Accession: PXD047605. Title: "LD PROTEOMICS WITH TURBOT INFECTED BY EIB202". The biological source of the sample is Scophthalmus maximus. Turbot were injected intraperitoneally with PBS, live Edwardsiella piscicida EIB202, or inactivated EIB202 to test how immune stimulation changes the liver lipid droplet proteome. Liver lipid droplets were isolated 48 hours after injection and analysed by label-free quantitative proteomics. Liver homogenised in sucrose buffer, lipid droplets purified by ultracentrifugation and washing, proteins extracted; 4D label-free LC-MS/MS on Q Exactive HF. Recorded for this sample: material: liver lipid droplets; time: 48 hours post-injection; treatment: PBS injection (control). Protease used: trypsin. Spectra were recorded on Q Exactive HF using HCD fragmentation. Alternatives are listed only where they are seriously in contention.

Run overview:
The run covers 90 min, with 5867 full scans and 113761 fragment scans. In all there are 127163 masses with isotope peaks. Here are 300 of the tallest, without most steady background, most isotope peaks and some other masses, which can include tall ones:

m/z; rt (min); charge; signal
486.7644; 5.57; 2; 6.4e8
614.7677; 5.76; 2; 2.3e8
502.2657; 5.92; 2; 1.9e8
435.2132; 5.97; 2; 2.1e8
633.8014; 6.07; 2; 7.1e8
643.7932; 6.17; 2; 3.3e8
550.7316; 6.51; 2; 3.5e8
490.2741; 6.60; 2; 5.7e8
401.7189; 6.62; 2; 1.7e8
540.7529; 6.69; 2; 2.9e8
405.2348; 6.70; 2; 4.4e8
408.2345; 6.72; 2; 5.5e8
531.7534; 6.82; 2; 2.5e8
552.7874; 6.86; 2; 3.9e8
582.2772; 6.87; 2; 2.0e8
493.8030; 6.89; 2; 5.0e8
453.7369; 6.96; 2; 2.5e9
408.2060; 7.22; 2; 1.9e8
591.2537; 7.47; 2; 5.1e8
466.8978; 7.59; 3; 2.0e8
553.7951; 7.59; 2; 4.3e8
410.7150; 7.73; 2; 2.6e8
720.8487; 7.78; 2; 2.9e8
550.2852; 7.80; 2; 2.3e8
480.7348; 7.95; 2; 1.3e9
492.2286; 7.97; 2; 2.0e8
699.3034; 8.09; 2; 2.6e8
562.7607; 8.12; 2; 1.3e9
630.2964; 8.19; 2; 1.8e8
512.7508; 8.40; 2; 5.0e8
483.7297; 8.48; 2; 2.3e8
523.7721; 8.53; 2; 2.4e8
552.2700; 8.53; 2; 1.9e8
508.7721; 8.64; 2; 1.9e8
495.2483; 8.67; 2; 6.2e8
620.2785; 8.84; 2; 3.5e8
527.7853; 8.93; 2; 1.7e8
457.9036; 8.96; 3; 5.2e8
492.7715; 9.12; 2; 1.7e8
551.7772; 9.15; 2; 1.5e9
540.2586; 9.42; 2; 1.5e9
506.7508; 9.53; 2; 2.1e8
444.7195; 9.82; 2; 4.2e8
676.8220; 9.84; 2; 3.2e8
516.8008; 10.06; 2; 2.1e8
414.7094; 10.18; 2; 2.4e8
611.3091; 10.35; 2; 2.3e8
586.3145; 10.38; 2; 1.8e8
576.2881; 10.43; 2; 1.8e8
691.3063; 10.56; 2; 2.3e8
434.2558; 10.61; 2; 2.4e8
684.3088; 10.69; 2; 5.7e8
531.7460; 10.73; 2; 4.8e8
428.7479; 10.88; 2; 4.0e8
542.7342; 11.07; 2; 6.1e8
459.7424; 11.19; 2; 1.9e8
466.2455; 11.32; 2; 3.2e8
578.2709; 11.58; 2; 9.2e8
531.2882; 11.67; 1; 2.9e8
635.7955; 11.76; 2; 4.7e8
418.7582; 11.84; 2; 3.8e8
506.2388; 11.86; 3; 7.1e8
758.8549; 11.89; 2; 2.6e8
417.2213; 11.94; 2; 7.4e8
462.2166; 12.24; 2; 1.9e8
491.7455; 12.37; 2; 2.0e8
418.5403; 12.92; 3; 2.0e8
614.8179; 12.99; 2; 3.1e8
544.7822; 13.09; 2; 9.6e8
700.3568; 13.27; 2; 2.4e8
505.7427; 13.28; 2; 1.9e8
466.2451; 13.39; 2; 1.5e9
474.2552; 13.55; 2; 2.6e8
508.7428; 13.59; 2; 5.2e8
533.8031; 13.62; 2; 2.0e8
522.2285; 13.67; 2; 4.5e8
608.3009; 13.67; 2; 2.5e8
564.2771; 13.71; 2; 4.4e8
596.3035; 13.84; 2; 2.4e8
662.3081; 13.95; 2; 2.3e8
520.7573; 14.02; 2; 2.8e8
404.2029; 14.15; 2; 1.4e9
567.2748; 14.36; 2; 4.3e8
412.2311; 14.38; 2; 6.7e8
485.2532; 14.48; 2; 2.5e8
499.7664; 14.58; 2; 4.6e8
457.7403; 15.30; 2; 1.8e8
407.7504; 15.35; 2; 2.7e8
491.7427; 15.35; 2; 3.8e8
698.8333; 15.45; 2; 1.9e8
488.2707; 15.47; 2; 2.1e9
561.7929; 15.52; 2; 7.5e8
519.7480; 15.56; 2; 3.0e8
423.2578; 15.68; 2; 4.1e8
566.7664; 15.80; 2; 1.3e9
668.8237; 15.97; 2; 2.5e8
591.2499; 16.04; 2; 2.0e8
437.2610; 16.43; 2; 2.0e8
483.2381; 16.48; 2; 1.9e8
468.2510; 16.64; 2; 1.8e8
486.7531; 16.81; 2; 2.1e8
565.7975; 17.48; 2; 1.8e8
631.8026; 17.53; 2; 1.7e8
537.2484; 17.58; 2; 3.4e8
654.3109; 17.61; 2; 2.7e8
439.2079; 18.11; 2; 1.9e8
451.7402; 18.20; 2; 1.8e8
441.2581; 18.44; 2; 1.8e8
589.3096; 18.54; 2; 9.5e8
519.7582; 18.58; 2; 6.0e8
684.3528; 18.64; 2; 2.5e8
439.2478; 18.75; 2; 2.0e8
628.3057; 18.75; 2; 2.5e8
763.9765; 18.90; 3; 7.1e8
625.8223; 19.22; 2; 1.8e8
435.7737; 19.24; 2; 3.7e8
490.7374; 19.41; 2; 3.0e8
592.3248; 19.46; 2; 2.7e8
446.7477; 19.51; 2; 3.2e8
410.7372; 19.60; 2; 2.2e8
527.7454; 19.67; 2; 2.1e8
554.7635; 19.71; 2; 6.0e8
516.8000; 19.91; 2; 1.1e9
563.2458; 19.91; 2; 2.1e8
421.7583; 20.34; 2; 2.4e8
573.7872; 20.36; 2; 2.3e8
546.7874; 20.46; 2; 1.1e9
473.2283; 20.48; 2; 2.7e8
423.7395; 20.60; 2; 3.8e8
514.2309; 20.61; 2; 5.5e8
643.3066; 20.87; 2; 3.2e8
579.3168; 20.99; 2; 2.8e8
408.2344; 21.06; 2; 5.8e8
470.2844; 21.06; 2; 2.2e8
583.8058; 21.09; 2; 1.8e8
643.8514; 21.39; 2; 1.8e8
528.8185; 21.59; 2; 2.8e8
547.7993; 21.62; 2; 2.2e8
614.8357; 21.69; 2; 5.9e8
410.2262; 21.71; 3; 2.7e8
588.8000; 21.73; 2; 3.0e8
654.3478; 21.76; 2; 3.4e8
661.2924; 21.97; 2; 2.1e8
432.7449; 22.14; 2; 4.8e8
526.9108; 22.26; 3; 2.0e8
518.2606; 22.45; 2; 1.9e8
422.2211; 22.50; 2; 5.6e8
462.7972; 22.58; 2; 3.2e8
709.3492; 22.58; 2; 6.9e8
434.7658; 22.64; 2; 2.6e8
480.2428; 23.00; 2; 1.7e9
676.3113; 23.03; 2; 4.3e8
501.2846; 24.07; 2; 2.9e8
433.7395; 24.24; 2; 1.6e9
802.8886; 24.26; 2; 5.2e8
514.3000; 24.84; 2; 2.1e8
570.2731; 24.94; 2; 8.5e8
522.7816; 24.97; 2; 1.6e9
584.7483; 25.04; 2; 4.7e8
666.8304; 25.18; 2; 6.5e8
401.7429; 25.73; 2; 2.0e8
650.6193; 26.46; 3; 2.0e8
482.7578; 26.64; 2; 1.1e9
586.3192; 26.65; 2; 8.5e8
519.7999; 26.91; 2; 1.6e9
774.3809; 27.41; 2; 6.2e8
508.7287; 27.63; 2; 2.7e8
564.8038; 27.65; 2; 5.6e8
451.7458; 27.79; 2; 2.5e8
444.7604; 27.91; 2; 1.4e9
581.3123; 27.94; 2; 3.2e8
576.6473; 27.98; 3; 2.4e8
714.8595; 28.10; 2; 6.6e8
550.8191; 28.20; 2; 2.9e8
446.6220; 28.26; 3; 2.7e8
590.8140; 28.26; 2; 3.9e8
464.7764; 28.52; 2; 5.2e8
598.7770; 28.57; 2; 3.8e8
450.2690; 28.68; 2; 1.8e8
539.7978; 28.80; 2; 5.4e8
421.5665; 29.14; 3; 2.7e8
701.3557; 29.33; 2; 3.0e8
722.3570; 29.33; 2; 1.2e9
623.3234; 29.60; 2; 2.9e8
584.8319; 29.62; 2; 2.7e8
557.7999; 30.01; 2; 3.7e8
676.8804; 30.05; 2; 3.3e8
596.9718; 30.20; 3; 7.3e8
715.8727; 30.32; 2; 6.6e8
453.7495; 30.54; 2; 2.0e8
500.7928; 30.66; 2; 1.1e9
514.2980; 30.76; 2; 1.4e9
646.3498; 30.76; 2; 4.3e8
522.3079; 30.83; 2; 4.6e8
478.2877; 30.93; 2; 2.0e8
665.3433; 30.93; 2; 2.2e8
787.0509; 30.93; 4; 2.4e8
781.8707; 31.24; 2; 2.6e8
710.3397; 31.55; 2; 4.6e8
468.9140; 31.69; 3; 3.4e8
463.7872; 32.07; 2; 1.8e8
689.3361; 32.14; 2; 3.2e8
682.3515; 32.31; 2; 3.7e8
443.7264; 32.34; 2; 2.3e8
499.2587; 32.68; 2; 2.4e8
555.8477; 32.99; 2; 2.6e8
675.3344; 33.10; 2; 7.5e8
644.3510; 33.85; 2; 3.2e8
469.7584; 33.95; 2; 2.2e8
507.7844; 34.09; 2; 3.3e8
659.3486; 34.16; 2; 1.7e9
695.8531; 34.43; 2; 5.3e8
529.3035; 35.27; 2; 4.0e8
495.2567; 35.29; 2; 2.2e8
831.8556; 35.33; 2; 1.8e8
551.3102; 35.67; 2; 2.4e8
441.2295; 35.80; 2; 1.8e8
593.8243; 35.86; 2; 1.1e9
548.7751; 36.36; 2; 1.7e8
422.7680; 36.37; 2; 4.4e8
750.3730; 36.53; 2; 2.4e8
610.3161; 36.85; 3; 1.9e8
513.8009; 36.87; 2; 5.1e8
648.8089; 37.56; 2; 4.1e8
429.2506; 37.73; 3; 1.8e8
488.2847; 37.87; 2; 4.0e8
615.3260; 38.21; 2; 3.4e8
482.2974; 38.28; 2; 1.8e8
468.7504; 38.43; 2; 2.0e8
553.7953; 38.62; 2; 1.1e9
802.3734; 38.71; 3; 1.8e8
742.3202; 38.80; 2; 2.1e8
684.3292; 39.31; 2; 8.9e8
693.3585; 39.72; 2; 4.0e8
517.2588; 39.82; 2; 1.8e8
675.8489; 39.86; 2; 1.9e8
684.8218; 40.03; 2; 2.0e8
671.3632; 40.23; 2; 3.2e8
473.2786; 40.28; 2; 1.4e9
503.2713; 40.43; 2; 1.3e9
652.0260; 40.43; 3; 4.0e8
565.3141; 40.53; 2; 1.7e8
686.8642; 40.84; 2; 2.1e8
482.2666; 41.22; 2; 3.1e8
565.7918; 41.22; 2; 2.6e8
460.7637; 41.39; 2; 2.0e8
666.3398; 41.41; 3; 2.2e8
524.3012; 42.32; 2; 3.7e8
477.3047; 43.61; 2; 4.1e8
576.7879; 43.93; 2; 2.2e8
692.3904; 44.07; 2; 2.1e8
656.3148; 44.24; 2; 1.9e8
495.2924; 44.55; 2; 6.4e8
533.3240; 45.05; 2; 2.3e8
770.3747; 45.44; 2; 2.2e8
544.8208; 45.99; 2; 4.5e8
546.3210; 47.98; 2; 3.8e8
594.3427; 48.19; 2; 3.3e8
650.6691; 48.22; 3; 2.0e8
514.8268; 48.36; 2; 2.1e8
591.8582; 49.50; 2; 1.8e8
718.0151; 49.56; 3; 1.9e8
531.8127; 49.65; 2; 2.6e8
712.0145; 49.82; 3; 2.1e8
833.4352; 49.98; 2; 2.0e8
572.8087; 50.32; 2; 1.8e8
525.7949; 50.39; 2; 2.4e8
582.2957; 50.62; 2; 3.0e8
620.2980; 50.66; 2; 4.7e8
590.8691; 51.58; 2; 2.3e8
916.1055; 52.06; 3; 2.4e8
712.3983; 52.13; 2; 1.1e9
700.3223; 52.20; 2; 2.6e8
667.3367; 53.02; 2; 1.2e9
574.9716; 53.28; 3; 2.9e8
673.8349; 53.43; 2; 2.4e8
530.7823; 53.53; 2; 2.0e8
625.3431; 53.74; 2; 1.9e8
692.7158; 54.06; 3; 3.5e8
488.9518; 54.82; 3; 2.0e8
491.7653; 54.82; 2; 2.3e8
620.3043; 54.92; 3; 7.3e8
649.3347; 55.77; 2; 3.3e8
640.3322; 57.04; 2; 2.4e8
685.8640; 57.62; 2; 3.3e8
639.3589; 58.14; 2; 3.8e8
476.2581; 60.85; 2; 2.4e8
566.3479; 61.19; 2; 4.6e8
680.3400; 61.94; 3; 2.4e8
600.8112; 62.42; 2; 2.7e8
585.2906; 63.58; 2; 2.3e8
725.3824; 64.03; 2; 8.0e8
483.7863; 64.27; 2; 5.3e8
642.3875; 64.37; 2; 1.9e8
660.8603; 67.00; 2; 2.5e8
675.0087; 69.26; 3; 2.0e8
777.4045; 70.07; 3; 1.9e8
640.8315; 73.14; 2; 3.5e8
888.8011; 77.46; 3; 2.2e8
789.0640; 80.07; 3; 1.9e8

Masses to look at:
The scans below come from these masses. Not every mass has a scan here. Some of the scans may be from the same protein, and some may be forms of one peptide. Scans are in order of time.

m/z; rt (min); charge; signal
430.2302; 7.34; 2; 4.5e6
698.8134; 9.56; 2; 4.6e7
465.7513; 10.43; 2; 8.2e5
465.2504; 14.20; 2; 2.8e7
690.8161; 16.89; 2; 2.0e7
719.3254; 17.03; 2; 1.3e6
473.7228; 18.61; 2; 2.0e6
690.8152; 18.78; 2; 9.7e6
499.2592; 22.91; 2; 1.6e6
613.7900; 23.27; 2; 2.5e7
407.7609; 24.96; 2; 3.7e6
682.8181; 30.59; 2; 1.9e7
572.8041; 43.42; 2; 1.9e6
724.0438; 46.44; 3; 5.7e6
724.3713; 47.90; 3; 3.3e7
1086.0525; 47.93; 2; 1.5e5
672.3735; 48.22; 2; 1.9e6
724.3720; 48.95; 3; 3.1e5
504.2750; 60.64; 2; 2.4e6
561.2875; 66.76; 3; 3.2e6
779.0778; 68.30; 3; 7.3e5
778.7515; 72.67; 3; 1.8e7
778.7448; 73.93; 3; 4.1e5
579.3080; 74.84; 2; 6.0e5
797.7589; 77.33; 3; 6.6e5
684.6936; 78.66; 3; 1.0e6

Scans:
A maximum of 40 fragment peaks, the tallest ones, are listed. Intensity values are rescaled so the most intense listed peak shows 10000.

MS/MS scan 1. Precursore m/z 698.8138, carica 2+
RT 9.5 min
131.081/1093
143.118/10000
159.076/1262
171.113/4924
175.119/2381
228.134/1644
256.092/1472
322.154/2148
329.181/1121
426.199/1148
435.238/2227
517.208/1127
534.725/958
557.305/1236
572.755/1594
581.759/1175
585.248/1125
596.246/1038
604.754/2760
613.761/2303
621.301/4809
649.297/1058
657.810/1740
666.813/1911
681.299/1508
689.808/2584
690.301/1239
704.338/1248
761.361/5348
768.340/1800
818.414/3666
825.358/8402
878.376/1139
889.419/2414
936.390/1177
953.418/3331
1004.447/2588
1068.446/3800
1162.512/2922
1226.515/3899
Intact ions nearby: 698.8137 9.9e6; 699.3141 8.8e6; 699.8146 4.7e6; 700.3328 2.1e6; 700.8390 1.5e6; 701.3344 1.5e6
Assigned peaks:
- y(1), 175.119
- y(2), 322.154
- y(3), 435.238
- y(5), 621.301
- y(6), 768.340
- y(7), 825.358
- y(8), 953.418
- y(9), 1068.446
- y(9)^2+, 534.725
- y(10)^2+, 585.248
- y(11), 1226.515
- y(11)^2+, 613.761
- b(2), 171.113
- b(3), 228.134
- b(4), 329.181
- y(5)-CH4SO, 557.305
- y(6)-CH4SO, 704.338
- y(7)-CH4SO, 761.361
- y(8)-CH4SO, 889.419
- y(8)-NH3, 936.390
- y(9)-CH4SO, 1004.447
- y(11)-CH4SO, 1162.512
- y(11)-CH4SO^2+, 581.759
- y(11)-H2O^2+, 604.754
- b(5)-H2O, 426.199
- a(2), 143.118
- precursor-CH4SO^2+, 666.813
- precursor-H2O^2+, 689.808
- precursor-NH3^2+, 690.301
- internal GT-CO, 131.081
- internal GT, 159.076
Proposed peptides:
  GIGTDQGM[Oxidation]GEIM[Oxidation]R: 99%

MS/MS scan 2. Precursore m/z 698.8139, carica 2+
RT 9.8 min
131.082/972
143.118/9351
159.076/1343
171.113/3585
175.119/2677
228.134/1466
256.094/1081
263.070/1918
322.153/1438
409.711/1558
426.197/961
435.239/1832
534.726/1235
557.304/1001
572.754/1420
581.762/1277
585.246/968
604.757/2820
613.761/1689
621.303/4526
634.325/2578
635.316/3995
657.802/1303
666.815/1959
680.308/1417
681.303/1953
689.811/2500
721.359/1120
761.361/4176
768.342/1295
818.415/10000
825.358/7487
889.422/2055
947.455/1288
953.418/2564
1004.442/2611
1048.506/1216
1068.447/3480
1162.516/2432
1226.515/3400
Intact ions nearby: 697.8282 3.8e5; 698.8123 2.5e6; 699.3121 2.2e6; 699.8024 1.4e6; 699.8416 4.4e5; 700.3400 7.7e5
The same precursor as scan 1 and at about the same time. Recurring here: that scan's y(6), y(7), y(8), y(9), y(9)^2+, y(10)^2+, y(11) and y(11)^2+.
Assigned peaks:
- y(1), 175.119
- y(2), 322.153
- y(3), 435.239
- y(5), 621.303
- y(6), 768.342
- y(7), 825.358
- y(8), 953.418
- y(9), 1068.447
- y(9)^2+, 534.726
- y(10)^2+, 585.246
- y(11), 1226.515
- y(11)^2+, 613.761
- b(2), 171.113
- b(3), 228.134
- y(5)-CH4SO, 557.304
- y(7)-CH4SO, 761.361
- y(8)-CH4SO, 889.422
- y(9)-CH4SO, 1004.442
- y(11)-CH4SO, 1162.516
- y(11)-CH4SO^2+, 581.762
- y(11)-H2O^2+, 604.757
- b(5)-H2O, 426.197
- a(2), 143.118
- precursor-CH4SO^2+, 666.815
- precursor-H2O^2+, 689.811
- internal GT-CO, 131.082
- internal GT, 159.076
Proposed peptides:
  GIGTDQGM[Oxidation]GEIM[Oxidation]R: 99%

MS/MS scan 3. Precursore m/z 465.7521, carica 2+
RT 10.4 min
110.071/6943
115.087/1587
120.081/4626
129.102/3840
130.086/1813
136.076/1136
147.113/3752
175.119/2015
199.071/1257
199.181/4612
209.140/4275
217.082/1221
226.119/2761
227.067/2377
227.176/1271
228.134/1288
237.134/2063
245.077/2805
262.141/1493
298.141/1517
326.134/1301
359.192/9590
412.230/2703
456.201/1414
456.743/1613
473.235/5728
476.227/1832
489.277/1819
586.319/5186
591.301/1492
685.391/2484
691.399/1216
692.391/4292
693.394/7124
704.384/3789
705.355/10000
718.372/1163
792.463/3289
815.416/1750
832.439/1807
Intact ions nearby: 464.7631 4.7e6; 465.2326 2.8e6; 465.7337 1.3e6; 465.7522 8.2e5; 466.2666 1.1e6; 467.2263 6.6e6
Assigned peaks:
- y(1), 147.113
- y(5), 591.301
- y(6), 704.384
- y(7), 832.439
- b(2), 226.119
- y(1)-H2O, 129.102
- y(1)-NH3, 130.086
- y(7)-NH3, 815.416
- precursor-NH3^2+, 456.743
Proposed peptides:
  PQISDLEK isolated at M+1: 99%

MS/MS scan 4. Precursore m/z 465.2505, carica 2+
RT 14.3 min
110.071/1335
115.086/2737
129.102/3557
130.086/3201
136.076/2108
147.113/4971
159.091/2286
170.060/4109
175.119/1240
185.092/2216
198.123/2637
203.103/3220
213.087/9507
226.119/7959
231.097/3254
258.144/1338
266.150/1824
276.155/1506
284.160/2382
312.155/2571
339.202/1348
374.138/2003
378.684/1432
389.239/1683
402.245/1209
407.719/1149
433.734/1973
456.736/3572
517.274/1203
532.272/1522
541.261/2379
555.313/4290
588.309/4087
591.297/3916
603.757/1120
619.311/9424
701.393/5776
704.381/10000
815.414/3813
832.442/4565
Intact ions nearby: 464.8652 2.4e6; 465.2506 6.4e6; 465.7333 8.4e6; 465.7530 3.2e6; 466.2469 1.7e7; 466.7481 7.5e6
Assigned peaks:
- y(1), 147.113
- y(2), 276.155
- y(3), 389.239
- y(5), 591.297
- y(6), 704.381
- y(7), 832.442
- b(2), 226.119
- b(3), 339.202
- b(5), 541.261
- y(1)-H2O, 129.102
- y(1)-NH3, 130.086
- y(2)-H2O, 258.144
- y(7)-NH3, 815.414
- y(7)-H2O^2+, 407.719
- a(2), 198.123
- precursor-NH3^2+, 456.736
Proposed peptides:
  PQISDLEK: 99%
Looks chimeric with: TEIADLNR (2+), giving y(1) 175.119, b(2) 231.097, y(3) 402.245, y(4) 517.274, y(5) 588.309, y(6) 701.393

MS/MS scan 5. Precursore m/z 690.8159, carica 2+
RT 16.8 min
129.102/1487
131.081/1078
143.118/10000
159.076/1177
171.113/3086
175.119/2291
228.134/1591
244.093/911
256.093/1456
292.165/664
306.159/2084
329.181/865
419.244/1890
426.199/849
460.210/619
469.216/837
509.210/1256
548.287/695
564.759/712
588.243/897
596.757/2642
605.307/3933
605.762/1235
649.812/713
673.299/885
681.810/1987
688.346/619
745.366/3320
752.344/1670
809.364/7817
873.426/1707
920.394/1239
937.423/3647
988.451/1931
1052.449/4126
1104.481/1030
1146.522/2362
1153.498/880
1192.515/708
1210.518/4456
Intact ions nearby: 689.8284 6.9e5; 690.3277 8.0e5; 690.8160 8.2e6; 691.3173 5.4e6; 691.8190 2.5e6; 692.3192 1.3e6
Against scan 1, the neutral mass is about 16.00 Da lighter. The peaks in common include scan 1's b(2), b(3), b(4) and y(1). Moved by the same mass: that scan's y(2) to 306.159, y(3) to 419.244, y(5) to 605.307, y(6) to 752.344, y(7) to 809.364.
Assigned peaks:
- y(1), 175.119
- y(2), 306.159
- y(3), 419.244
- y(4), 548.287
- y(5), 605.307
- y(6), 752.344
- y(7), 809.364
- y(8), 937.423
- y(8)^2+, 469.216
- y(9), 1052.449
- y(10), 1153.498
- y(11), 1210.518
- y(11)^2+, 605.762
- b(2), 171.113
- b(3), 228.134
- b(4), 329.181
- y(6)-CH4SO, 688.346
- y(7)-CH4SO, 745.366
- y(8)-CH4SO, 873.426
- y(8)-NH3, 920.394
- y(8)-H2O^2+, 460.210
- y(9)-CH4SO, 988.451
- y(11)-CH4SO, 1146.522
- y(11)-H2O, 1192.515
- y(11)-H2O^2+, 596.757
- b(5)-H2O, 426.199
- a(2), 143.118
- precursor-H2O^2+, 681.810
- internal GT-CO, 131.081
- internal GT, 159.076
- internal DQ, 244.093
Proposed peptides:
  GIGTDQGM[Oxidation]GEIMR: 99%

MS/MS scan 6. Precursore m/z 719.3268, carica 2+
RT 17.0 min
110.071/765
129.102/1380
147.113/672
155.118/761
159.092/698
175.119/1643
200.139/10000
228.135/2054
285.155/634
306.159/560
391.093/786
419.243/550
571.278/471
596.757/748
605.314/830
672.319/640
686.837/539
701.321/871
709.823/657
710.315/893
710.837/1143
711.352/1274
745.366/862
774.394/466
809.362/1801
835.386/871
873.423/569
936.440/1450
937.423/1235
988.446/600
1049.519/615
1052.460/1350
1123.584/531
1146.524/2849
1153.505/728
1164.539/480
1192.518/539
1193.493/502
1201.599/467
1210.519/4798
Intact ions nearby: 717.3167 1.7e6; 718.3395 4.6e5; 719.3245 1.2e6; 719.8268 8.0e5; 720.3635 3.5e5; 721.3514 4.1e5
Compared with scan 5, the neutral mass is about 57.02 Da heavier. Shared peaks include scan 5's y(2), y(3), y(5), y(7), y(8), y(9), y(10) and y(11). Shifted by that mass: that scan's b(2) to 228.135, b(3) to 285.155.
Assigned peaks:
- y(1), 175.119
- y(2), 306.159
- y(3), 419.243
- y(5), 605.314
- y(7), 809.362
- y(8), 937.423
- y(9), 1052.460
- y(10), 1153.505
- y(11), 1210.519
- b(2), 228.135
- b(3), 285.155
- y(7)-CH4SO, 745.366
- y(8)-CH4SO, 873.423
- y(9)-CH4SO, 988.446
- y(11)-CH4SO, 1146.524
- y(11)-H2O, 1192.518
- y(11)-NH3, 1193.493
- y(11)-H2O^2+, 596.757
- a(2), 200.139
- precursor-H2O^2+, 710.315
Proposed peptides:
  [Carbamidomethyl]-GIGTDQGM[Oxidation]GEIMR: 60%

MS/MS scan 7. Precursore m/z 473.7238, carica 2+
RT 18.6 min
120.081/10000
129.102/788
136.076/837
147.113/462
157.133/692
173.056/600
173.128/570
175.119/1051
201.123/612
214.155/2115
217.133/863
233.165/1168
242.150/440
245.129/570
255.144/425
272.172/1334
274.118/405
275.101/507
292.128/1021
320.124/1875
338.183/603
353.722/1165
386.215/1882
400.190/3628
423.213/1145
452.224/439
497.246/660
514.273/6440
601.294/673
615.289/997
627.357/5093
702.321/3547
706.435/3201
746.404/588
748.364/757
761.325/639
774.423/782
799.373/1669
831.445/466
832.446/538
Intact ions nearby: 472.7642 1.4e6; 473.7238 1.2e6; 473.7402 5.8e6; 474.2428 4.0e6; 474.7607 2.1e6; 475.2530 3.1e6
Assigned peaks:
- y(1), 175.119
- y(2), 338.183
- y(3), 452.224
- y(4), 615.289
- y(5), 702.321
- y(6), 799.373
- y(6)^2+, 400.190
- b(2), 245.129
- a(2), 217.133
- imm. F, 120.081
- imm. Y, 136.076
Proposed peptides:
  FPSYNYR: 99%

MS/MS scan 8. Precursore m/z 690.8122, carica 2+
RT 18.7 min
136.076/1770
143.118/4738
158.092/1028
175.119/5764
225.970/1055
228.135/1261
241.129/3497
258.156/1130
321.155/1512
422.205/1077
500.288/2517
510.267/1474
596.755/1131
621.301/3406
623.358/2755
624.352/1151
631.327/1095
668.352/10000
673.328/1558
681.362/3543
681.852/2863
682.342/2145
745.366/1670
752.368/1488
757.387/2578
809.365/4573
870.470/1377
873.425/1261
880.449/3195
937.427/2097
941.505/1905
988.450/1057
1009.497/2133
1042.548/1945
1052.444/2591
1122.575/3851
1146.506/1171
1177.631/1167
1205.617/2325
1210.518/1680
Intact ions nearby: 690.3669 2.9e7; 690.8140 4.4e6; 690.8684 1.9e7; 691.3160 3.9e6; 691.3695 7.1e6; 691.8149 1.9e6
The same precursor as scan 5, but 2 min later. A modification may sit on another residue here, which would move the fragments between the two sites. Recurring here: that scan's b(3), y(1), y(7), y(8), y(9) and y(11).
Assigned peaks:
- y(1), 175.119
- y(5), 621.301
- y(7), 809.365
- y(8), 937.427
- y(9), 1052.444
- y(11), 1210.518
- b(3), 228.135
- y(1)-NH3, 158.092
- y(7)-CH4SO, 745.366
- y(8)-CH4SO, 873.425
- y(9)-CH4SO, 988.450
- y(11)-H2O^2+, 596.755
- a(2), 143.118
Proposed peptides:
  GIGTDQGMGEIM[Oxidation]R: 85%
Looks chimeric with: TRLEQEIATYR (2+), giving b(2) 258.156, y(4) 510.267, b(6) 757.387, b(7) 870.470, y(7) 880.449, b(8) 941.505, y(8) 1009.497, b(9) 1042.548, y(9) 1122.575, b(10) 1205.617

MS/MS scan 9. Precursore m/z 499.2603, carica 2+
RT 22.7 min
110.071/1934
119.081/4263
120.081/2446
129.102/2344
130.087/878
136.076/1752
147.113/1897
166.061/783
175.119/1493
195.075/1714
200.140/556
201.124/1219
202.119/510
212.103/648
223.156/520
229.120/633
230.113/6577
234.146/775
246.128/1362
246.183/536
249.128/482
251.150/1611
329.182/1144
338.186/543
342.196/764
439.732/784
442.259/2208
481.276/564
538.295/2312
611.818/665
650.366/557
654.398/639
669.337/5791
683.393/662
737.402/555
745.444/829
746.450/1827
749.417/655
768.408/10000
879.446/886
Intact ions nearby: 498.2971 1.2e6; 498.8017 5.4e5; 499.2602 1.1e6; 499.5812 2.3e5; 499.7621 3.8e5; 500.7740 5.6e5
Assigned peaks:
- y(1), 175.119
- y(2), 338.186
- y(4), 538.295
- y(5), 669.337
- y(6), 768.408
- b(2), 230.113
- b(3), 329.182
- y(7)-NH3, 879.446
- y(7)-H2O^2+, 439.732
- b(2)-H2O, 212.103
- a(2), 202.119
- internal SL, 201.124
- imm. Y, 136.076
Proposed peptides:
  TQVMSLYR: 99%

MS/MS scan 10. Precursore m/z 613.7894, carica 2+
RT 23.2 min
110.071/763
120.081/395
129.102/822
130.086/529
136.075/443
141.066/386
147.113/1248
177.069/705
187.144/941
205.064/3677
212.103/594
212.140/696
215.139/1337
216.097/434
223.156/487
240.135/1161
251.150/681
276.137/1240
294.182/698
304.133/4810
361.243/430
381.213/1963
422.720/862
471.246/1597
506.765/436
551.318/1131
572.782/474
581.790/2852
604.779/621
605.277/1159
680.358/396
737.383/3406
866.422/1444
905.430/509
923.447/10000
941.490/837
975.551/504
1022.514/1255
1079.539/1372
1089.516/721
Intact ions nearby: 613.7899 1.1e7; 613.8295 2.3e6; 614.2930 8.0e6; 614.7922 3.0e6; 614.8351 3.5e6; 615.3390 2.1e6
Assigned peaks:
- y(1), 147.113
- y(2), 294.182
- y(3), 381.213
- y(5), 551.318
- y(6), 680.358
- y(7), 737.383
- y(8), 866.422
- y(9), 923.447
- y(10), 1022.514
- y(11), 1079.539
- b(2), 205.064
- b(3), 304.133
- y(1)-H2O, 129.102
- y(1)-NH3, 130.086
- y(9)-H2O, 905.430
- b(2)-CH4SO, 141.066
- b(3)-CH4SO, 240.135
- a(2), 177.069
- a(3), 276.137
- precursor-CH4SO^2+, 581.790
- precursor-H2O^2+, 604.779
- precursor-NH3^2+, 605.277
- imm. F, 120.081
Proposed peptides:
  M[Oxidation]GVGEGEGISFK: 99%

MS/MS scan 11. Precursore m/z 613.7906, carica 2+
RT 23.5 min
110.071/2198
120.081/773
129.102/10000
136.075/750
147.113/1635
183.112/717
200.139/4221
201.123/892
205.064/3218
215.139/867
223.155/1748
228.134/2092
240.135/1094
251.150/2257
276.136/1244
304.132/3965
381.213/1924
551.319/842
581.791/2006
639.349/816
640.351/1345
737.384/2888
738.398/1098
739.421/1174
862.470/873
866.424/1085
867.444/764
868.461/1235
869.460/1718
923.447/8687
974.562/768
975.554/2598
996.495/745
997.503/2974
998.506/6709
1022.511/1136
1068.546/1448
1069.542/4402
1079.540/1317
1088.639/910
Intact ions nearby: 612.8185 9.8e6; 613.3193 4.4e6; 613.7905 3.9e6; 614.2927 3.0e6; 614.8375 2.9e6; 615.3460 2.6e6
Same precursor as scan 10 and at about the same time. Recurring here: that scan's y(1), y(3), y(5), y(7), y(8), y(9), y(10) and y(11).
Assigned peaks:
- y(1), 147.113
- y(3), 381.213
- y(5), 551.319
- y(7), 737.384
- y(8), 866.424
- y(9), 923.447
- y(10), 1022.511
- y(11), 1079.540
- b(2), 205.064
- b(3), 304.132
- y(1)-H2O, 129.102
- b(3)-CH4SO, 240.135
- a(3), 276.136
- precursor-CH4SO^2+, 581.791
- imm. F, 120.081
Proposed peptides:
  M[Oxidation]GVGEGEGISFK: 99%

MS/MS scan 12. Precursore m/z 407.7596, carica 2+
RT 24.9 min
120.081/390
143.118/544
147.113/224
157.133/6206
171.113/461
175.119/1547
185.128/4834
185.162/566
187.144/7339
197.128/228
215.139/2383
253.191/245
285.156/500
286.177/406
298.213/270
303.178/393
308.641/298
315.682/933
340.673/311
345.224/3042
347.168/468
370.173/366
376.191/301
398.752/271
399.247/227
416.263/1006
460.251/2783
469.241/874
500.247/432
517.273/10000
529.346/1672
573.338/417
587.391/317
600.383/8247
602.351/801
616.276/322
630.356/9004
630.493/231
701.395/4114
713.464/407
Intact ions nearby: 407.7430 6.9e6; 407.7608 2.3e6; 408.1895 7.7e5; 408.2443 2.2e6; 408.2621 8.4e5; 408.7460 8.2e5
Assigned peaks:
- y(1), 175.119
- y(2), 303.178
- y(3), 416.263
- y(4), 529.346
- y(5), 600.383
- y(6), 713.464
- b(2), 215.139
- b(3), 286.177
- b(2)-H2O, 197.128
- a(2), 187.144
- precursor-H2O^2+, 398.752
- precursor-NH3^2+, 399.247
- internal LAL, 298.213
Proposed peptides:
  TLALIQR: 95%

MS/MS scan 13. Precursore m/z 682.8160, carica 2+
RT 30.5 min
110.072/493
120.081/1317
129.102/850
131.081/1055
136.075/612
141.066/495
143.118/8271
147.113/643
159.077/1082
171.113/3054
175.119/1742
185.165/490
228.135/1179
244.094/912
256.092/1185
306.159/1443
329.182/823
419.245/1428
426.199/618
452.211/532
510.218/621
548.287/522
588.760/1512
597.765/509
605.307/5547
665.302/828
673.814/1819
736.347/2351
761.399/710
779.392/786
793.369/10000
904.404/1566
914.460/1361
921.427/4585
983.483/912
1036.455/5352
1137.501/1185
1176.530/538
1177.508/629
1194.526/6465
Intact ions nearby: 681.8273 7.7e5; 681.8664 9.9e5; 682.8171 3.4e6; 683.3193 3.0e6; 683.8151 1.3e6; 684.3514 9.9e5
Relative to scan 8, this peptide measures about 15.99 Da lighter. The peaks in common include that scan's b(3) and y(1). Shifted by that mass: scan 8's y(5) to 605.307, y(7) to 793.369, y(8) to 921.427, y(9) to 1036.455, y(11) to 1194.526.
Assigned peaks:
- y(1), 175.119
- y(2), 306.159
- y(3), 419.245
- y(4), 548.287
- y(5), 605.307
- y(6), 736.347
- y(7), 793.369
- y(8), 921.427
- y(9), 1036.455
- y(10), 1137.501
- y(11), 1194.526
- y(11)^2+, 597.765
- b(2), 171.113
- b(3), 228.135
- b(4), 329.182
- y(8)-NH3, 904.404
- y(8)-H2O^2+, 452.211
- y(9)-NH3^2+, 510.218
- y(11)-NH3, 1177.508
- y(11)-H2O^2+, 588.760
- b(5)-H2O, 426.199
- a(2), 143.118
- precursor-H2O^2+, 673.814
- internal GT-CO, 131.081
- internal GT-H2O, 141.066
- internal GT, 159.077
- internal DQ, 244.094
Proposed peptides:
  GIGTDQGMGEIMR: 99%

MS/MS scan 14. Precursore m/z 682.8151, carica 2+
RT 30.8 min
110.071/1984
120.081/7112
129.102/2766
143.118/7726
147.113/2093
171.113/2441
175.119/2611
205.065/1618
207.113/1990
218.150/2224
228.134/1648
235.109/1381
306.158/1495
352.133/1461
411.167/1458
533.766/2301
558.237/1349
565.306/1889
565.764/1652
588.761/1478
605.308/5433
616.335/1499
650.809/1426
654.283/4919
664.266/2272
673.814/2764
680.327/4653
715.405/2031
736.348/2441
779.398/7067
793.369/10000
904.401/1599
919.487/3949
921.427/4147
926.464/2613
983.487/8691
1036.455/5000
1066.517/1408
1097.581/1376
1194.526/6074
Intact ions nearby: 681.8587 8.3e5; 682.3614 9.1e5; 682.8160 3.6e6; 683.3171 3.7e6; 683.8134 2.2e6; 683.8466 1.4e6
Same precursor as scan 13 and at about the same time. Recurring here: scan 13's y(1), y(2), y(5), y(6), y(7), y(8), y(9) and y(11).
Assigned peaks:
- y(1), 175.119
- y(2), 306.158
- y(5), 605.308
- y(6), 736.348
- y(7), 793.369
- y(8), 921.427
- y(9), 1036.455
- y(11), 1194.526
- b(2), 171.113
- b(3), 228.134
- y(8)-NH3, 904.401
- y(11)-H2O^2+, 588.761
- a(2), 143.118
- precursor-H2O^2+, 673.814
Proposed peptides:
  GIGTDQGMGEIMR: 99%

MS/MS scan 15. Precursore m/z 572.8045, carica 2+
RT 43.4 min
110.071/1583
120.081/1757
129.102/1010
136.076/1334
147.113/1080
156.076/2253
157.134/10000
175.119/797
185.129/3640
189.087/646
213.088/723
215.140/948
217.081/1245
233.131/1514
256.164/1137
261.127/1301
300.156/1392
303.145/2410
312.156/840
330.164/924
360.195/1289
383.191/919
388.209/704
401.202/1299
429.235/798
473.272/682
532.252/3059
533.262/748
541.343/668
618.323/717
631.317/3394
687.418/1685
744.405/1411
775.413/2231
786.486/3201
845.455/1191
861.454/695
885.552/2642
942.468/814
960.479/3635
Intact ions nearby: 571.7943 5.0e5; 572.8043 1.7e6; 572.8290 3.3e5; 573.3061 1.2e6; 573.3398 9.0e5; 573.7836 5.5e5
Assigned peaks:
- y(1), 156.076
- y(2), 303.145
- y(4), 532.252
- y(5), 631.317
- y(6), 744.405
- y(7), 845.455
- y(8), 960.479
- b(2), 185.129
- b(3), 300.156
- b(4), 401.202
- y(8)-H2O, 942.468
- b(4)-H2O, 383.191
- a(2), 157.134
- internal DT-CO, 189.087
- internal TL, 215.140
- internal DT, 217.081
- internal IDT-H2O, 312.156
- internal IDT, 330.164
- internal DTLV, 429.235
- imm. H, 110.071
- imm. F, 120.081
Proposed peptides:
  AIDTLVTQFH: 99%

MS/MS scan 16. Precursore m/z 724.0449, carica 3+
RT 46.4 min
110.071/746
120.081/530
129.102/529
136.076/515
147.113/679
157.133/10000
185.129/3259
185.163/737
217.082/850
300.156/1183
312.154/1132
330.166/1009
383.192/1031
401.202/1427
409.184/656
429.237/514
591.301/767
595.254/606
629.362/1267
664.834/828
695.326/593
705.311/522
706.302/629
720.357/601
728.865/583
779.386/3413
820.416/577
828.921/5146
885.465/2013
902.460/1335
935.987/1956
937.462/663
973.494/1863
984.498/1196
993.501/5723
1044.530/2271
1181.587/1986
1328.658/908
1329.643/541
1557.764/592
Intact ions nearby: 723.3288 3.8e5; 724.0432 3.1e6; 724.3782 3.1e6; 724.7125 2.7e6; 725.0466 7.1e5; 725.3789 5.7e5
Relative to scan 15, the neutral mass is about 1025.52 Da heavier. Recurring here: scan 15's b(2), b(3) and b(4). Shifted by that mass: that scan's y(1) to 1181.587 (y(12) here), y(2) to 1328.658 (y(13) here), y(4) to 1557.764 (y(15) here).
Assigned peaks:
- y(1), 147.113
- y(6), 629.362
- y(9), 902.460
- y(10), 973.494
- y(11), 1044.530
- y(12), 1181.587
- y(12)^2+, 591.301
- y(13), 1328.658
- y(13)^2+, 664.834
- y(14)^2+, 728.865
- y(15), 1557.764
- y(15)^2+, 779.386
- y(16)^2+, 828.921
- y(17)^2+, 885.465
- y(18)^2+, 935.987
- y(19)^2+, 993.501
- b(2), 185.129
- b(3), 300.156
- b(4), 401.202
- y(1)-H2O, 129.102
- y(19)-H2O^2+, 984.498
- b(4)-H2O, 383.192
- a(2), 157.133
- internal DT, 217.082
- internal IDT-H2O, 312.154
- internal IDT, 330.166
- internal DTLV, 429.237
- imm. H, 110.071
- imm. F, 120.081
Proposed peptides:
  AIDTLVTQFHAASADNGPTLK: 99%

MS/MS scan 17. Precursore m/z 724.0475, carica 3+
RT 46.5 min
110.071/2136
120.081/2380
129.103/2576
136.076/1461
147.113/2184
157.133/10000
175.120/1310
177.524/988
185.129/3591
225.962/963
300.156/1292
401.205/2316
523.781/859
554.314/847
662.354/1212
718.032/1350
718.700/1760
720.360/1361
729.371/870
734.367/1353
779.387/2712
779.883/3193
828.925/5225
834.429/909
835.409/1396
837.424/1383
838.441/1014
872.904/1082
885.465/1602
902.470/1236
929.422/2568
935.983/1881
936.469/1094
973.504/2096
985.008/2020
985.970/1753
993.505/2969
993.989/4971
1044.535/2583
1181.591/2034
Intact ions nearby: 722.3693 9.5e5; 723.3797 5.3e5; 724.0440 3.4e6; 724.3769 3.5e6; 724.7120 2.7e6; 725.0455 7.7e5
Same precursor as scan 16 and at about the same time. Recurring here: that scan's y(10), y(11), y(12), y(15)^2+, y(16)^2+, y(17)^2+, y(18)^2+ and y(19)^2+.
Assigned peaks:
- y(1), 147.113
- y(9), 902.470
- y(10), 973.504
- y(11), 1044.535
- y(12), 1181.591
- y(15)^2+, 779.387
- y(16)^2+, 828.925
- y(17)^2+, 885.465
- y(18)^2+, 935.983
- y(19)^2+, 993.505
- b(2), 185.129
- b(3), 300.156
- b(4), 401.205
- y(1)-H2O, 129.103
- y(14)-NH3^2+, 720.360
- a(2), 157.133
- precursor-H2O^3+, 718.032
- imm. H, 110.071
- imm. F, 120.081
- y(15)^2+ isotope, 779.883
Proposed peptides:
  AIDTLVTQFHAASADNGPTLK: 90%

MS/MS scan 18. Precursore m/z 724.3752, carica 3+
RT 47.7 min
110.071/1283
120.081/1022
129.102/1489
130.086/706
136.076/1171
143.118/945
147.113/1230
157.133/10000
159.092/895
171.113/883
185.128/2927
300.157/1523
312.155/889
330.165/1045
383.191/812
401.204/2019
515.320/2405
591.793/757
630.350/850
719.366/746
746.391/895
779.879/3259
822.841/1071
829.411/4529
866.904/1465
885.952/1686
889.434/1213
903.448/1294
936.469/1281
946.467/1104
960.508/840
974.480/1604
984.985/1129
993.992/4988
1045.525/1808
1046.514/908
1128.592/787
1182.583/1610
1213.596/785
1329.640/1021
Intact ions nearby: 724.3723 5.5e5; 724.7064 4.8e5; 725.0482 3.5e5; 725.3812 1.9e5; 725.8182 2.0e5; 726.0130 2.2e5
Relative to scan 17, the neutral mass is about 0.98 Da heavier. Recurring here: scan 17's b(2), b(3), b(4) and y(1). Shifted by that mass, divided by the ion's charge: scan 17's y(9) to 903.448, y(10) to 974.480, y(11) to 1045.525, y(12) to 1182.583, y(15)^2+ to 779.879.
Assigned peaks:
- y(1), 147.113
- y(5), 515.320
- y(6), 630.350
- y(9), 903.448
- y(10), 974.480
- y(11), 1045.525
- y(12), 1182.583
- y(12)^2+, 591.793
- y(13), 1329.640
- y(15)^2+, 779.879
- y(16)^2+, 829.411
- y(17)^2+, 885.952
- y(18)^2+, 936.469
- y(19)^2+, 993.992
- b(2), 185.128
- b(3), 300.157
- b(4), 401.204
- y(1)-H2O, 129.102
- y(1)-NH3, 130.086
- y(19)-H2O^2+, 984.985
- b(4)-H2O, 383.191
- a(2), 157.133
- internal IDT-H2O, 312.155
- internal IDT, 330.165
- imm. H, 110.071
- imm. F, 120.081
Proposed peptides:
  AIDTLVTQFHAASADN[Deamidated]GPTLK: 98%

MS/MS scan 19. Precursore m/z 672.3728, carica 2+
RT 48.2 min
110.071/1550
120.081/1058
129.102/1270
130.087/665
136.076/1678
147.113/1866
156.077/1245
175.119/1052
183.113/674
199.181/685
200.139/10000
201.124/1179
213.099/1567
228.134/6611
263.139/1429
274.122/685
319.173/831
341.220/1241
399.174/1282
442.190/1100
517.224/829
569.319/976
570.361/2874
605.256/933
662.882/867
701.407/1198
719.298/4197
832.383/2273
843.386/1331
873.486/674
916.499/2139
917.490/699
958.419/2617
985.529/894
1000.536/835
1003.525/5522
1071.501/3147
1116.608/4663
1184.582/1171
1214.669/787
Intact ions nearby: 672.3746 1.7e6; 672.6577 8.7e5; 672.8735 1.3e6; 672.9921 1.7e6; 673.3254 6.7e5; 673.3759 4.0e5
Assigned peaks:
- y(1), 147.113
- y(5), 570.361
- y(6), 701.407
- y(8), 916.499
- y(9), 1003.525
- y(10), 1116.608
- b(2), 228.134
- b(3), 341.220
- y(1)-H2O, 129.102
- y(1)-NH3, 130.087
- a(2), 200.139
- internal LS-H2O, 183.113
- internal LS, 201.124
Proposed peptides:
  [Carbamidomethyl]-GLLSSQMPNLVK: 60%

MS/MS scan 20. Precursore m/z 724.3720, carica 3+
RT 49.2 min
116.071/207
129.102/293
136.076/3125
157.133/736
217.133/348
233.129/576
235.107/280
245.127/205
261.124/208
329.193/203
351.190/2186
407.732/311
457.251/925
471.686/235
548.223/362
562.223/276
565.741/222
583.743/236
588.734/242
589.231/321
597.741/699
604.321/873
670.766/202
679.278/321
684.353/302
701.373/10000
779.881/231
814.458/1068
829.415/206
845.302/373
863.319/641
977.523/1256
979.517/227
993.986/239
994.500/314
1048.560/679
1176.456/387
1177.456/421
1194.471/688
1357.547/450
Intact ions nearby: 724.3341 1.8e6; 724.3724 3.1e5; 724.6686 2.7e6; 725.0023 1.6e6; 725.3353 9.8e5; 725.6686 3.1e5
Assigned peaks:
- y(15)^2+, 779.881
- y(16)^2+, 829.415
- y(19)^2+, 993.986
- y(1)-H2O, 129.102
- a(2), 157.133
Proposed peptides:
  AIDTLVTQFHAASADN[Deamidated]GPTLK: 30%

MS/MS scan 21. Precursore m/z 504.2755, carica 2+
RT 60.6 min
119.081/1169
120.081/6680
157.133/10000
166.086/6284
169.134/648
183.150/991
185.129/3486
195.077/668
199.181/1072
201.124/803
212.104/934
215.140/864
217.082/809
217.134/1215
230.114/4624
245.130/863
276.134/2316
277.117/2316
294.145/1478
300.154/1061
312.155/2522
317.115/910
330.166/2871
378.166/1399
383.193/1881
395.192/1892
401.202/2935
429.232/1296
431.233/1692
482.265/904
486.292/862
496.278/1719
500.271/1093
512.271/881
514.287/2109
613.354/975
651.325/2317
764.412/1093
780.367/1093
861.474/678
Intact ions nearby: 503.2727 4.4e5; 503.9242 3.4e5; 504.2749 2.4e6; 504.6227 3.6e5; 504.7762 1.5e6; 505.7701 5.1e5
Compared with scan 15, this peptide measures about 137.06 Da lighter. Recurring here: scan 15's b(2), b(3) and b(4). Shifted by that mass: scan 15's y(2) to 166.086 (y(1) here), y(4) to 395.192 (y(3) here).
Assigned peaks:
- y(1), 166.086
- y(2), 294.145
- y(3), 395.192
- b(2), 185.129
- b(3), 300.154
- b(4), 401.202
- b(5), 514.287
- b(6), 613.354
- y(2)-H2O, 276.134
- y(2)-NH3, 277.117
- y(3)-NH3, 378.166
- b(4)-H2O, 383.193
- b(5)-H2O, 496.278
- a(2), 157.133
- a(5), 486.292
- internal VT, 201.124
- internal TQ-H2O, 212.104
- internal TL, 215.140
- internal DT, 217.082
- internal TQ, 230.114
- internal IDT-H2O, 312.155
- internal IDT, 330.166
- internal DTLV, 429.232
- imm. F, 120.081
Proposed peptides:
  AIDTLVTQF: 99%

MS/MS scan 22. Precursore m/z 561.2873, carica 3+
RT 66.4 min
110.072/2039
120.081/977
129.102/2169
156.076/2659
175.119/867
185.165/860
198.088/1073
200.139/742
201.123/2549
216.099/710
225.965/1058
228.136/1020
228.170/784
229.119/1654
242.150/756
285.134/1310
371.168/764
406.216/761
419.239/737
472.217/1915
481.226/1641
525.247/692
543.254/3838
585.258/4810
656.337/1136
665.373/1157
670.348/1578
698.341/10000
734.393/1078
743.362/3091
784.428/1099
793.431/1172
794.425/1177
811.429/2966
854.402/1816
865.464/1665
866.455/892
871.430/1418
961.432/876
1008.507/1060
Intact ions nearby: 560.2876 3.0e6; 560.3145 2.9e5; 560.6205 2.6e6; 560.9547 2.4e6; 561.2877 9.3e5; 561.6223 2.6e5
Assigned peaks:
- y(1), 156.076
- y(3), 371.168
- y(4), 472.217
- y(5), 543.254
- y(6), 656.337
- y(7), 743.362
- y(8), 871.430
- b(2), 285.134
- b(4), 585.258
- b(5), 698.341
- b(6), 811.429
- b(6)^2+, 406.216
- y(5)-H2O, 525.247
- y(8)-NH3, 854.402
- b(8)-H2O, 1008.507
- a(5), 670.348
- internal QS-H2O, 198.088
- internal NL-CO, 200.139
- internal SL, 201.123
- internal QS, 216.099
- internal NL, 228.136
- internal IQ, 242.150
- imm. H, 110.072
- imm. F, 120.081
Proposed peptides:
  HFWNLIQSLATSQH: 99%

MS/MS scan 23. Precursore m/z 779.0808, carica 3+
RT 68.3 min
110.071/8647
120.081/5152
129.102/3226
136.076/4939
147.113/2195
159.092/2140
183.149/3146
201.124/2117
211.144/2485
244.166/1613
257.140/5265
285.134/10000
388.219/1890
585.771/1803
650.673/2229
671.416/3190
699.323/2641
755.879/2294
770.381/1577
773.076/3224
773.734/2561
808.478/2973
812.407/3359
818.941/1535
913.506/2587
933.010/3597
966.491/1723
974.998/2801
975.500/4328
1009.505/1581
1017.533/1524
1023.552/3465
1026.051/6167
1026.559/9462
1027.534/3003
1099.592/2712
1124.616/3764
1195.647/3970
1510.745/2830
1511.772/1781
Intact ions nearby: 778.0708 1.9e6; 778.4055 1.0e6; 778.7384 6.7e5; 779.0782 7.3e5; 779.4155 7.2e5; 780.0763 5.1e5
Assigned peaks:
- y(1), 147.113
- y(2), 244.166
- y(4), 388.219
- y(7), 671.416
- y(8), 808.478
- y(10), 1023.552
- y(11), 1124.616
- y(12), 1195.647
- y(16)^2+, 818.941
- y(18)^2+, 933.010
- y(19)^2+, 1026.051
- y(20)^2+, 1099.592
- b(2), 285.134
- b(5), 699.323
- b(6), 812.407
- y(1)-H2O, 129.102
- y(19)-NH3^2+, 1017.533
- b(8)-H2O, 1009.505
- b(13)-NH3, 1510.745
- b(13)-NH3^2+, 755.879
- a(2), 257.140
- precursor-H2O^3+, 773.076
- internal SL, 201.124
- imm. H, 110.071
- imm. F, 120.081
- imm. W, 159.092
- y(19)^2+ isotope, 1026.559
Proposed peptides:
  HFWN[Deamidated]LIQSLATSQHGLLSGPK: 95%

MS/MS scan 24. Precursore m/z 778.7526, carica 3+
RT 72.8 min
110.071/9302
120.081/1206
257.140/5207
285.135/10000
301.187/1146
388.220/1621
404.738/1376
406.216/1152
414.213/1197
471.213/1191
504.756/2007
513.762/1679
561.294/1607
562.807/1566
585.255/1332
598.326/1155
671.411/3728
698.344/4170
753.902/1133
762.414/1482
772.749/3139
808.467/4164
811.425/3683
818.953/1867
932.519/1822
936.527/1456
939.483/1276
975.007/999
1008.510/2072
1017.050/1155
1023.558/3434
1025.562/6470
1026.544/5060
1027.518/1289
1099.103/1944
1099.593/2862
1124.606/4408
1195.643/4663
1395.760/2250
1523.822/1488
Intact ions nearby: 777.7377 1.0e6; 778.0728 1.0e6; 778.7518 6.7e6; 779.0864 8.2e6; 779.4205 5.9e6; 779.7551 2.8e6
Compared with scan 23, this peptide measures about 0.98 Da lighter. The peaks in common include scan 23's b(2), y(4), y(7), y(8), y(10), y(11), y(12) and y(16)^2+. Moved by the same mass, divided by the ion's charge: that scan's b(5) to 698.344, b(6) to 811.425, y(18)^2+ to 932.519, y(19)^2+ to 1025.562, y(20)^2+ to 1099.103.
Assigned peaks:
- y(3), 301.187
- y(4), 388.220
- y(7), 671.411
- y(8), 808.467
- y(8)^2+, 404.738
- y(9), 936.527
- y(10), 1023.558
- y(11), 1124.606
- y(11)^2+, 562.807
- y(12), 1195.643
- y(12)^2+, 598.326
- y(14), 1395.760
- y(15), 1523.822
- y(15)^2+, 762.414
- y(16)^2+, 818.953
- y(18)^2+, 932.519
- y(19)^2+, 1025.562
- y(20)^2+, 1099.103
- b(2), 285.135
- b(3), 471.213
- b(4), 585.255
- b(5), 698.344
- b(6), 811.425
- b(6)^2+, 406.216
- b(7), 939.483
- b(8)^2+, 513.762
- y(15)-NH3^2+, 753.902
- y(19)-NH3^2+, 1017.050
- b(8)-H2O, 1008.510
- b(8)-H2O^2+, 504.756
- b(9)-H2O^2+, 561.294
- a(2), 257.140
- precursor-H2O^3+, 772.749
- internal WNL, 414.213
- imm. H, 110.071
- imm. F, 120.081
Proposed peptides:
  HFWNLIQSLATSQHGLLSGPK: 99%

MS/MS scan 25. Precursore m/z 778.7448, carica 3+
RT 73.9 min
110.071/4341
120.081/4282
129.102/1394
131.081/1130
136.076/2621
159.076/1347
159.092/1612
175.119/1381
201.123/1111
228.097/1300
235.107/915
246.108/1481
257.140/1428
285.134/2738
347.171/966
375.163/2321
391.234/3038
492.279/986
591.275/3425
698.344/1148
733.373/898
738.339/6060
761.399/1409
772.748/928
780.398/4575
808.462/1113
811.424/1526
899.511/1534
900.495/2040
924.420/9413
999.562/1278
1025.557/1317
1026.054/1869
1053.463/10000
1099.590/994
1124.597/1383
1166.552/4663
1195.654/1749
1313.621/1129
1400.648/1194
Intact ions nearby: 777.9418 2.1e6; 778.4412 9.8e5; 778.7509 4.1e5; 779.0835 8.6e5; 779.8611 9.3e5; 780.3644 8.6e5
Same precursor as scan 24. The peaks in common include scan 24's b(2), b(5), b(6), y(8), y(11), y(12) and y(19)^2+.
Assigned peaks:
- y(8), 808.462
- y(11), 1124.597
- y(12), 1195.654
- y(19)^2+, 1025.557
- b(2), 285.134
- b(5), 698.344
- b(6), 811.424
- y(1)-H2O, 129.102
- a(2), 257.140
- precursor-H2O^3+, 772.748
- imm. H, 110.071
- imm. F, 120.081
- imm. W, 159.092
- y(19)^2+ isotope, 1026.054
Proposed peptides:
  HFWNLIQSLATSQHGLLSGPK: 90%

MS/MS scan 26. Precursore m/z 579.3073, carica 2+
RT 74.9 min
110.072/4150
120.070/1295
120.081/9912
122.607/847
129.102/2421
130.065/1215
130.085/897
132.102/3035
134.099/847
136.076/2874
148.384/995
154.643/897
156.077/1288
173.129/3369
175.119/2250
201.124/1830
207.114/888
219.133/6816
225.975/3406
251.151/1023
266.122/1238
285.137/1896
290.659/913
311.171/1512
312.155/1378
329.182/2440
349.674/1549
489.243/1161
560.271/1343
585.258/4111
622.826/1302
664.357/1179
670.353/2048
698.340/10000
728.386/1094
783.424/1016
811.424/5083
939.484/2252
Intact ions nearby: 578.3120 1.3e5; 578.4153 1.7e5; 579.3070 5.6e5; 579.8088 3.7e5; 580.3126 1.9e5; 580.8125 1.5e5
Relative to scan 22, this peptide measures about 524.24 Da lighter. Recurring here: scan 22's b(2), b(4), b(5) and b(6). Shifted by that mass: that scan's y(6) to 132.102 (y(1) here).
Assigned peaks:
- y(1), 132.102
- y(2), 219.133
- b(2), 285.137
- b(4), 585.258
- b(5), 698.340
- b(5)^2+, 349.674
- b(6), 811.424
- b(7), 939.484
- y(2)-H2O, 201.124
- y(3)-H2O, 329.182
- imm. H, 110.072
- imm. F, 120.081
Proposed peptides:
  HFWNLIQSL: 99%

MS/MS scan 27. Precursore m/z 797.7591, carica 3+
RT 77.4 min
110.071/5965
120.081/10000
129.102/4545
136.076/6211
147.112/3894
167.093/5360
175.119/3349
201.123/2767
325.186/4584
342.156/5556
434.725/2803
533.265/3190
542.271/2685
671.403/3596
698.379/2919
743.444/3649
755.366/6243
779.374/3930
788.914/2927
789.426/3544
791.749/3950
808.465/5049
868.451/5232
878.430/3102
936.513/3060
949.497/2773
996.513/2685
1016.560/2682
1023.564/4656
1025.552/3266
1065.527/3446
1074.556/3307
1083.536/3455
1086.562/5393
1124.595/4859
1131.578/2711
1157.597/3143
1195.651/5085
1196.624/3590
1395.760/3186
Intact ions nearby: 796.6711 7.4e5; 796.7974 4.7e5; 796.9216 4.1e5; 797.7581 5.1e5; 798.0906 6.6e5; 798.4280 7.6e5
Against scan 24, this peptide measures about 57.02 Da heavier. Recurring here: scan 24's y(7), y(8), y(9), y(10), y(11), y(12), y(14) and y(19)^2+. Moved by the same mass, divided by the ion's charge: that scan's b(2) to 342.156, b(5) to 755.366, b(6) to 868.451, b(6)^2+ to 434.725, b(7) to 996.513.
Assigned peaks:
- y(1), 147.112
- y(7), 671.403
- y(8), 808.465
- y(9), 936.513
- y(10), 1023.564
- y(11), 1124.595
- y(12), 1195.651
- y(14), 1395.760
- y(14)^2+, 698.379
- y(19)^2+, 1025.552
- b(2), 342.156
- b(5), 755.366
- b(6), 868.451
- b(6)^2+, 434.725
- b(7), 996.513
- b(8), 1083.536
- b(8)^2+, 542.271
- b(9), 1196.624
- b(19)^2+, 1074.556
- y(1)-H2O, 129.102
- y(19)-H2O^2+, 1016.560
- b(8)-H2O, 1065.527
- b(8)-H2O^2+, 533.265
- a(1), 167.093
- precursor-H2O^3+, 791.749
- internal SL, 201.123
- imm. H, 110.071
- imm. F, 120.081
Proposed peptides:
  H[Carbamidomethyl]FWNLIQSLATSQHGLLSGPK: 65%
  [Carbamidomethyl]-HFWNLIQSLATSQHGLLSGPK: 5%

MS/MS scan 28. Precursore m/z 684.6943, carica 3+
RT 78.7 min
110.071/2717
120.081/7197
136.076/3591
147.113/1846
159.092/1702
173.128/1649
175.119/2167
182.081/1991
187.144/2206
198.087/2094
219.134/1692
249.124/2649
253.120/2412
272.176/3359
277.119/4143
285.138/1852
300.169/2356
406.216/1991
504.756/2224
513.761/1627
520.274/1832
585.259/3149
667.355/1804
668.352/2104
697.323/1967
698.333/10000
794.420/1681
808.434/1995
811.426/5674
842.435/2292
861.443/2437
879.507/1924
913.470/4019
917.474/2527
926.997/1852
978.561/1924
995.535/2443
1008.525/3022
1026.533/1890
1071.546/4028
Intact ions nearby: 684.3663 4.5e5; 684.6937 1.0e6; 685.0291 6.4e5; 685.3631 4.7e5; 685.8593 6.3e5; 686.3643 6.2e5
Relative to scan 25, the neutral mass is about 282.15 Da lighter. The peaks in common include that scan's b(2), b(5) and b(6). Shifted by that mass: scan 25's y(11) to 842.435 (y(8) here).
Assigned peaks:
- y(2), 219.134
- y(8), 842.435
- y(9), 913.470
- b(2), 285.138
- b(4), 585.259
- b(5), 698.333
- b(6), 811.426
- b(6)^2+, 406.216
- b(8)^2+, 513.761
- b(16)^2+, 917.474
- b(8)-H2O^2+, 504.756
- precursor^2+, 1026.533
- imm. H, 110.071
- imm. F, 120.081
- imm. W, 159.092
Proposed peptides:
  HFWNLIQSLATSQHGLLS: 90%

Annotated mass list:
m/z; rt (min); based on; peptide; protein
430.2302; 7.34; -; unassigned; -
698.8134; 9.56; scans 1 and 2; GIGTDQGM[Oxidation]GEIM[Oxidation]R; s100v2
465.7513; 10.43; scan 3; PQISDLEK isolated at M+1; s100v2
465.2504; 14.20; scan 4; PQISDLEK; s100v2
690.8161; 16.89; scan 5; GIGTDQGM[Oxidation]GEIMR; s100v2
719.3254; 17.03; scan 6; [Carbamidomethyl]-GIGTDQGM[Oxidation]GEIMR (uncertain); s100v2, if the peptide is right
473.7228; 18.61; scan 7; FPSYNYR; Complex 1 LYR protein domain-containing protein (A0A8D3C3P4)
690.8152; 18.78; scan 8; GIGTDQGMGEIM[Oxidation]R; s100v2
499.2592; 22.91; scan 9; TQVMSLYR; Complex 1 LYR protein domain-containing protein (A0A8D3C3P4)
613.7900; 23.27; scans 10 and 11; M[Oxidation]GVGEGEGISFK; s100v2
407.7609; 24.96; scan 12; TLALIQR; Complex 1 LYR protein domain-containing protein (A0A8D3C3P4)
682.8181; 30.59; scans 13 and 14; GIGTDQGMGEIMR; s100v2
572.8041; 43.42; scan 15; AIDTLVTQFH; s100v2
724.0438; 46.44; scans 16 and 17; AIDTLVTQFHAASADNGPTLK; s100v2
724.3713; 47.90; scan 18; AIDTLVTQFHAASADN[Deamidated]GPTLK; s100v2
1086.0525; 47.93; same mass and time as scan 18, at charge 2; AIDTLVTQFHAASADN[Deamidated]GPTLK; s100v2
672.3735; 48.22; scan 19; [Carbamidomethyl]-GLLSSQMPNLVK (uncertain); s100v2, if the peptide is right
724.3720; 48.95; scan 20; AIDTLVTQFHAASADN[Deamidated]GPTLK (only a guess); s100v2, if the peptide is right
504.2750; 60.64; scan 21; AIDTLVTQF; s100v2
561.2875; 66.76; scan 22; HFWNLIQSLATSQH; s100v2
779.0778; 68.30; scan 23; HFWN[Deamidated]LIQSLATSQHGLLSGPK; s100v2
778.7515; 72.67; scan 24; HFWNLIQSLATSQHGLLSGPK; s100v2
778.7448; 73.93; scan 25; HFWNLIQSLATSQHGLLSGPK; s100v2
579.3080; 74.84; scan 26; HFWNLIQSL; s100v2
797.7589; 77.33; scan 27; H[Carbamidomethyl]FWNLIQSLATSQHGLLSGPK (uncertain); s100v2, if the peptide is right
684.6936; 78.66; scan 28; HFWNLIQSLATSQHGLLS; s100v2

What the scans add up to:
- Scans 1, 2, 3, 4, 5, 8, 10, 11, 13, 14, 15, 16, 17, 18, 21, 22, 23, 24, 25, 26 and 28: 10 peptides of S100/CaBP-9k-type calcium binding subdomain domain-containing protein (s100v2, A0A8D3BGV0). These scans cover residues 8-36, 54-66 and 68-100 of its 109 residues. Scans 6, 19, 20 and 27 may belong here too.
- Scans 7, 9 and 12: 3 peptides of Complex 1 LYR protein domain-containing protein (A0A8D3C3P4). These scans cover residues 7-14, 23-29 and 62-68 of its 92 residues.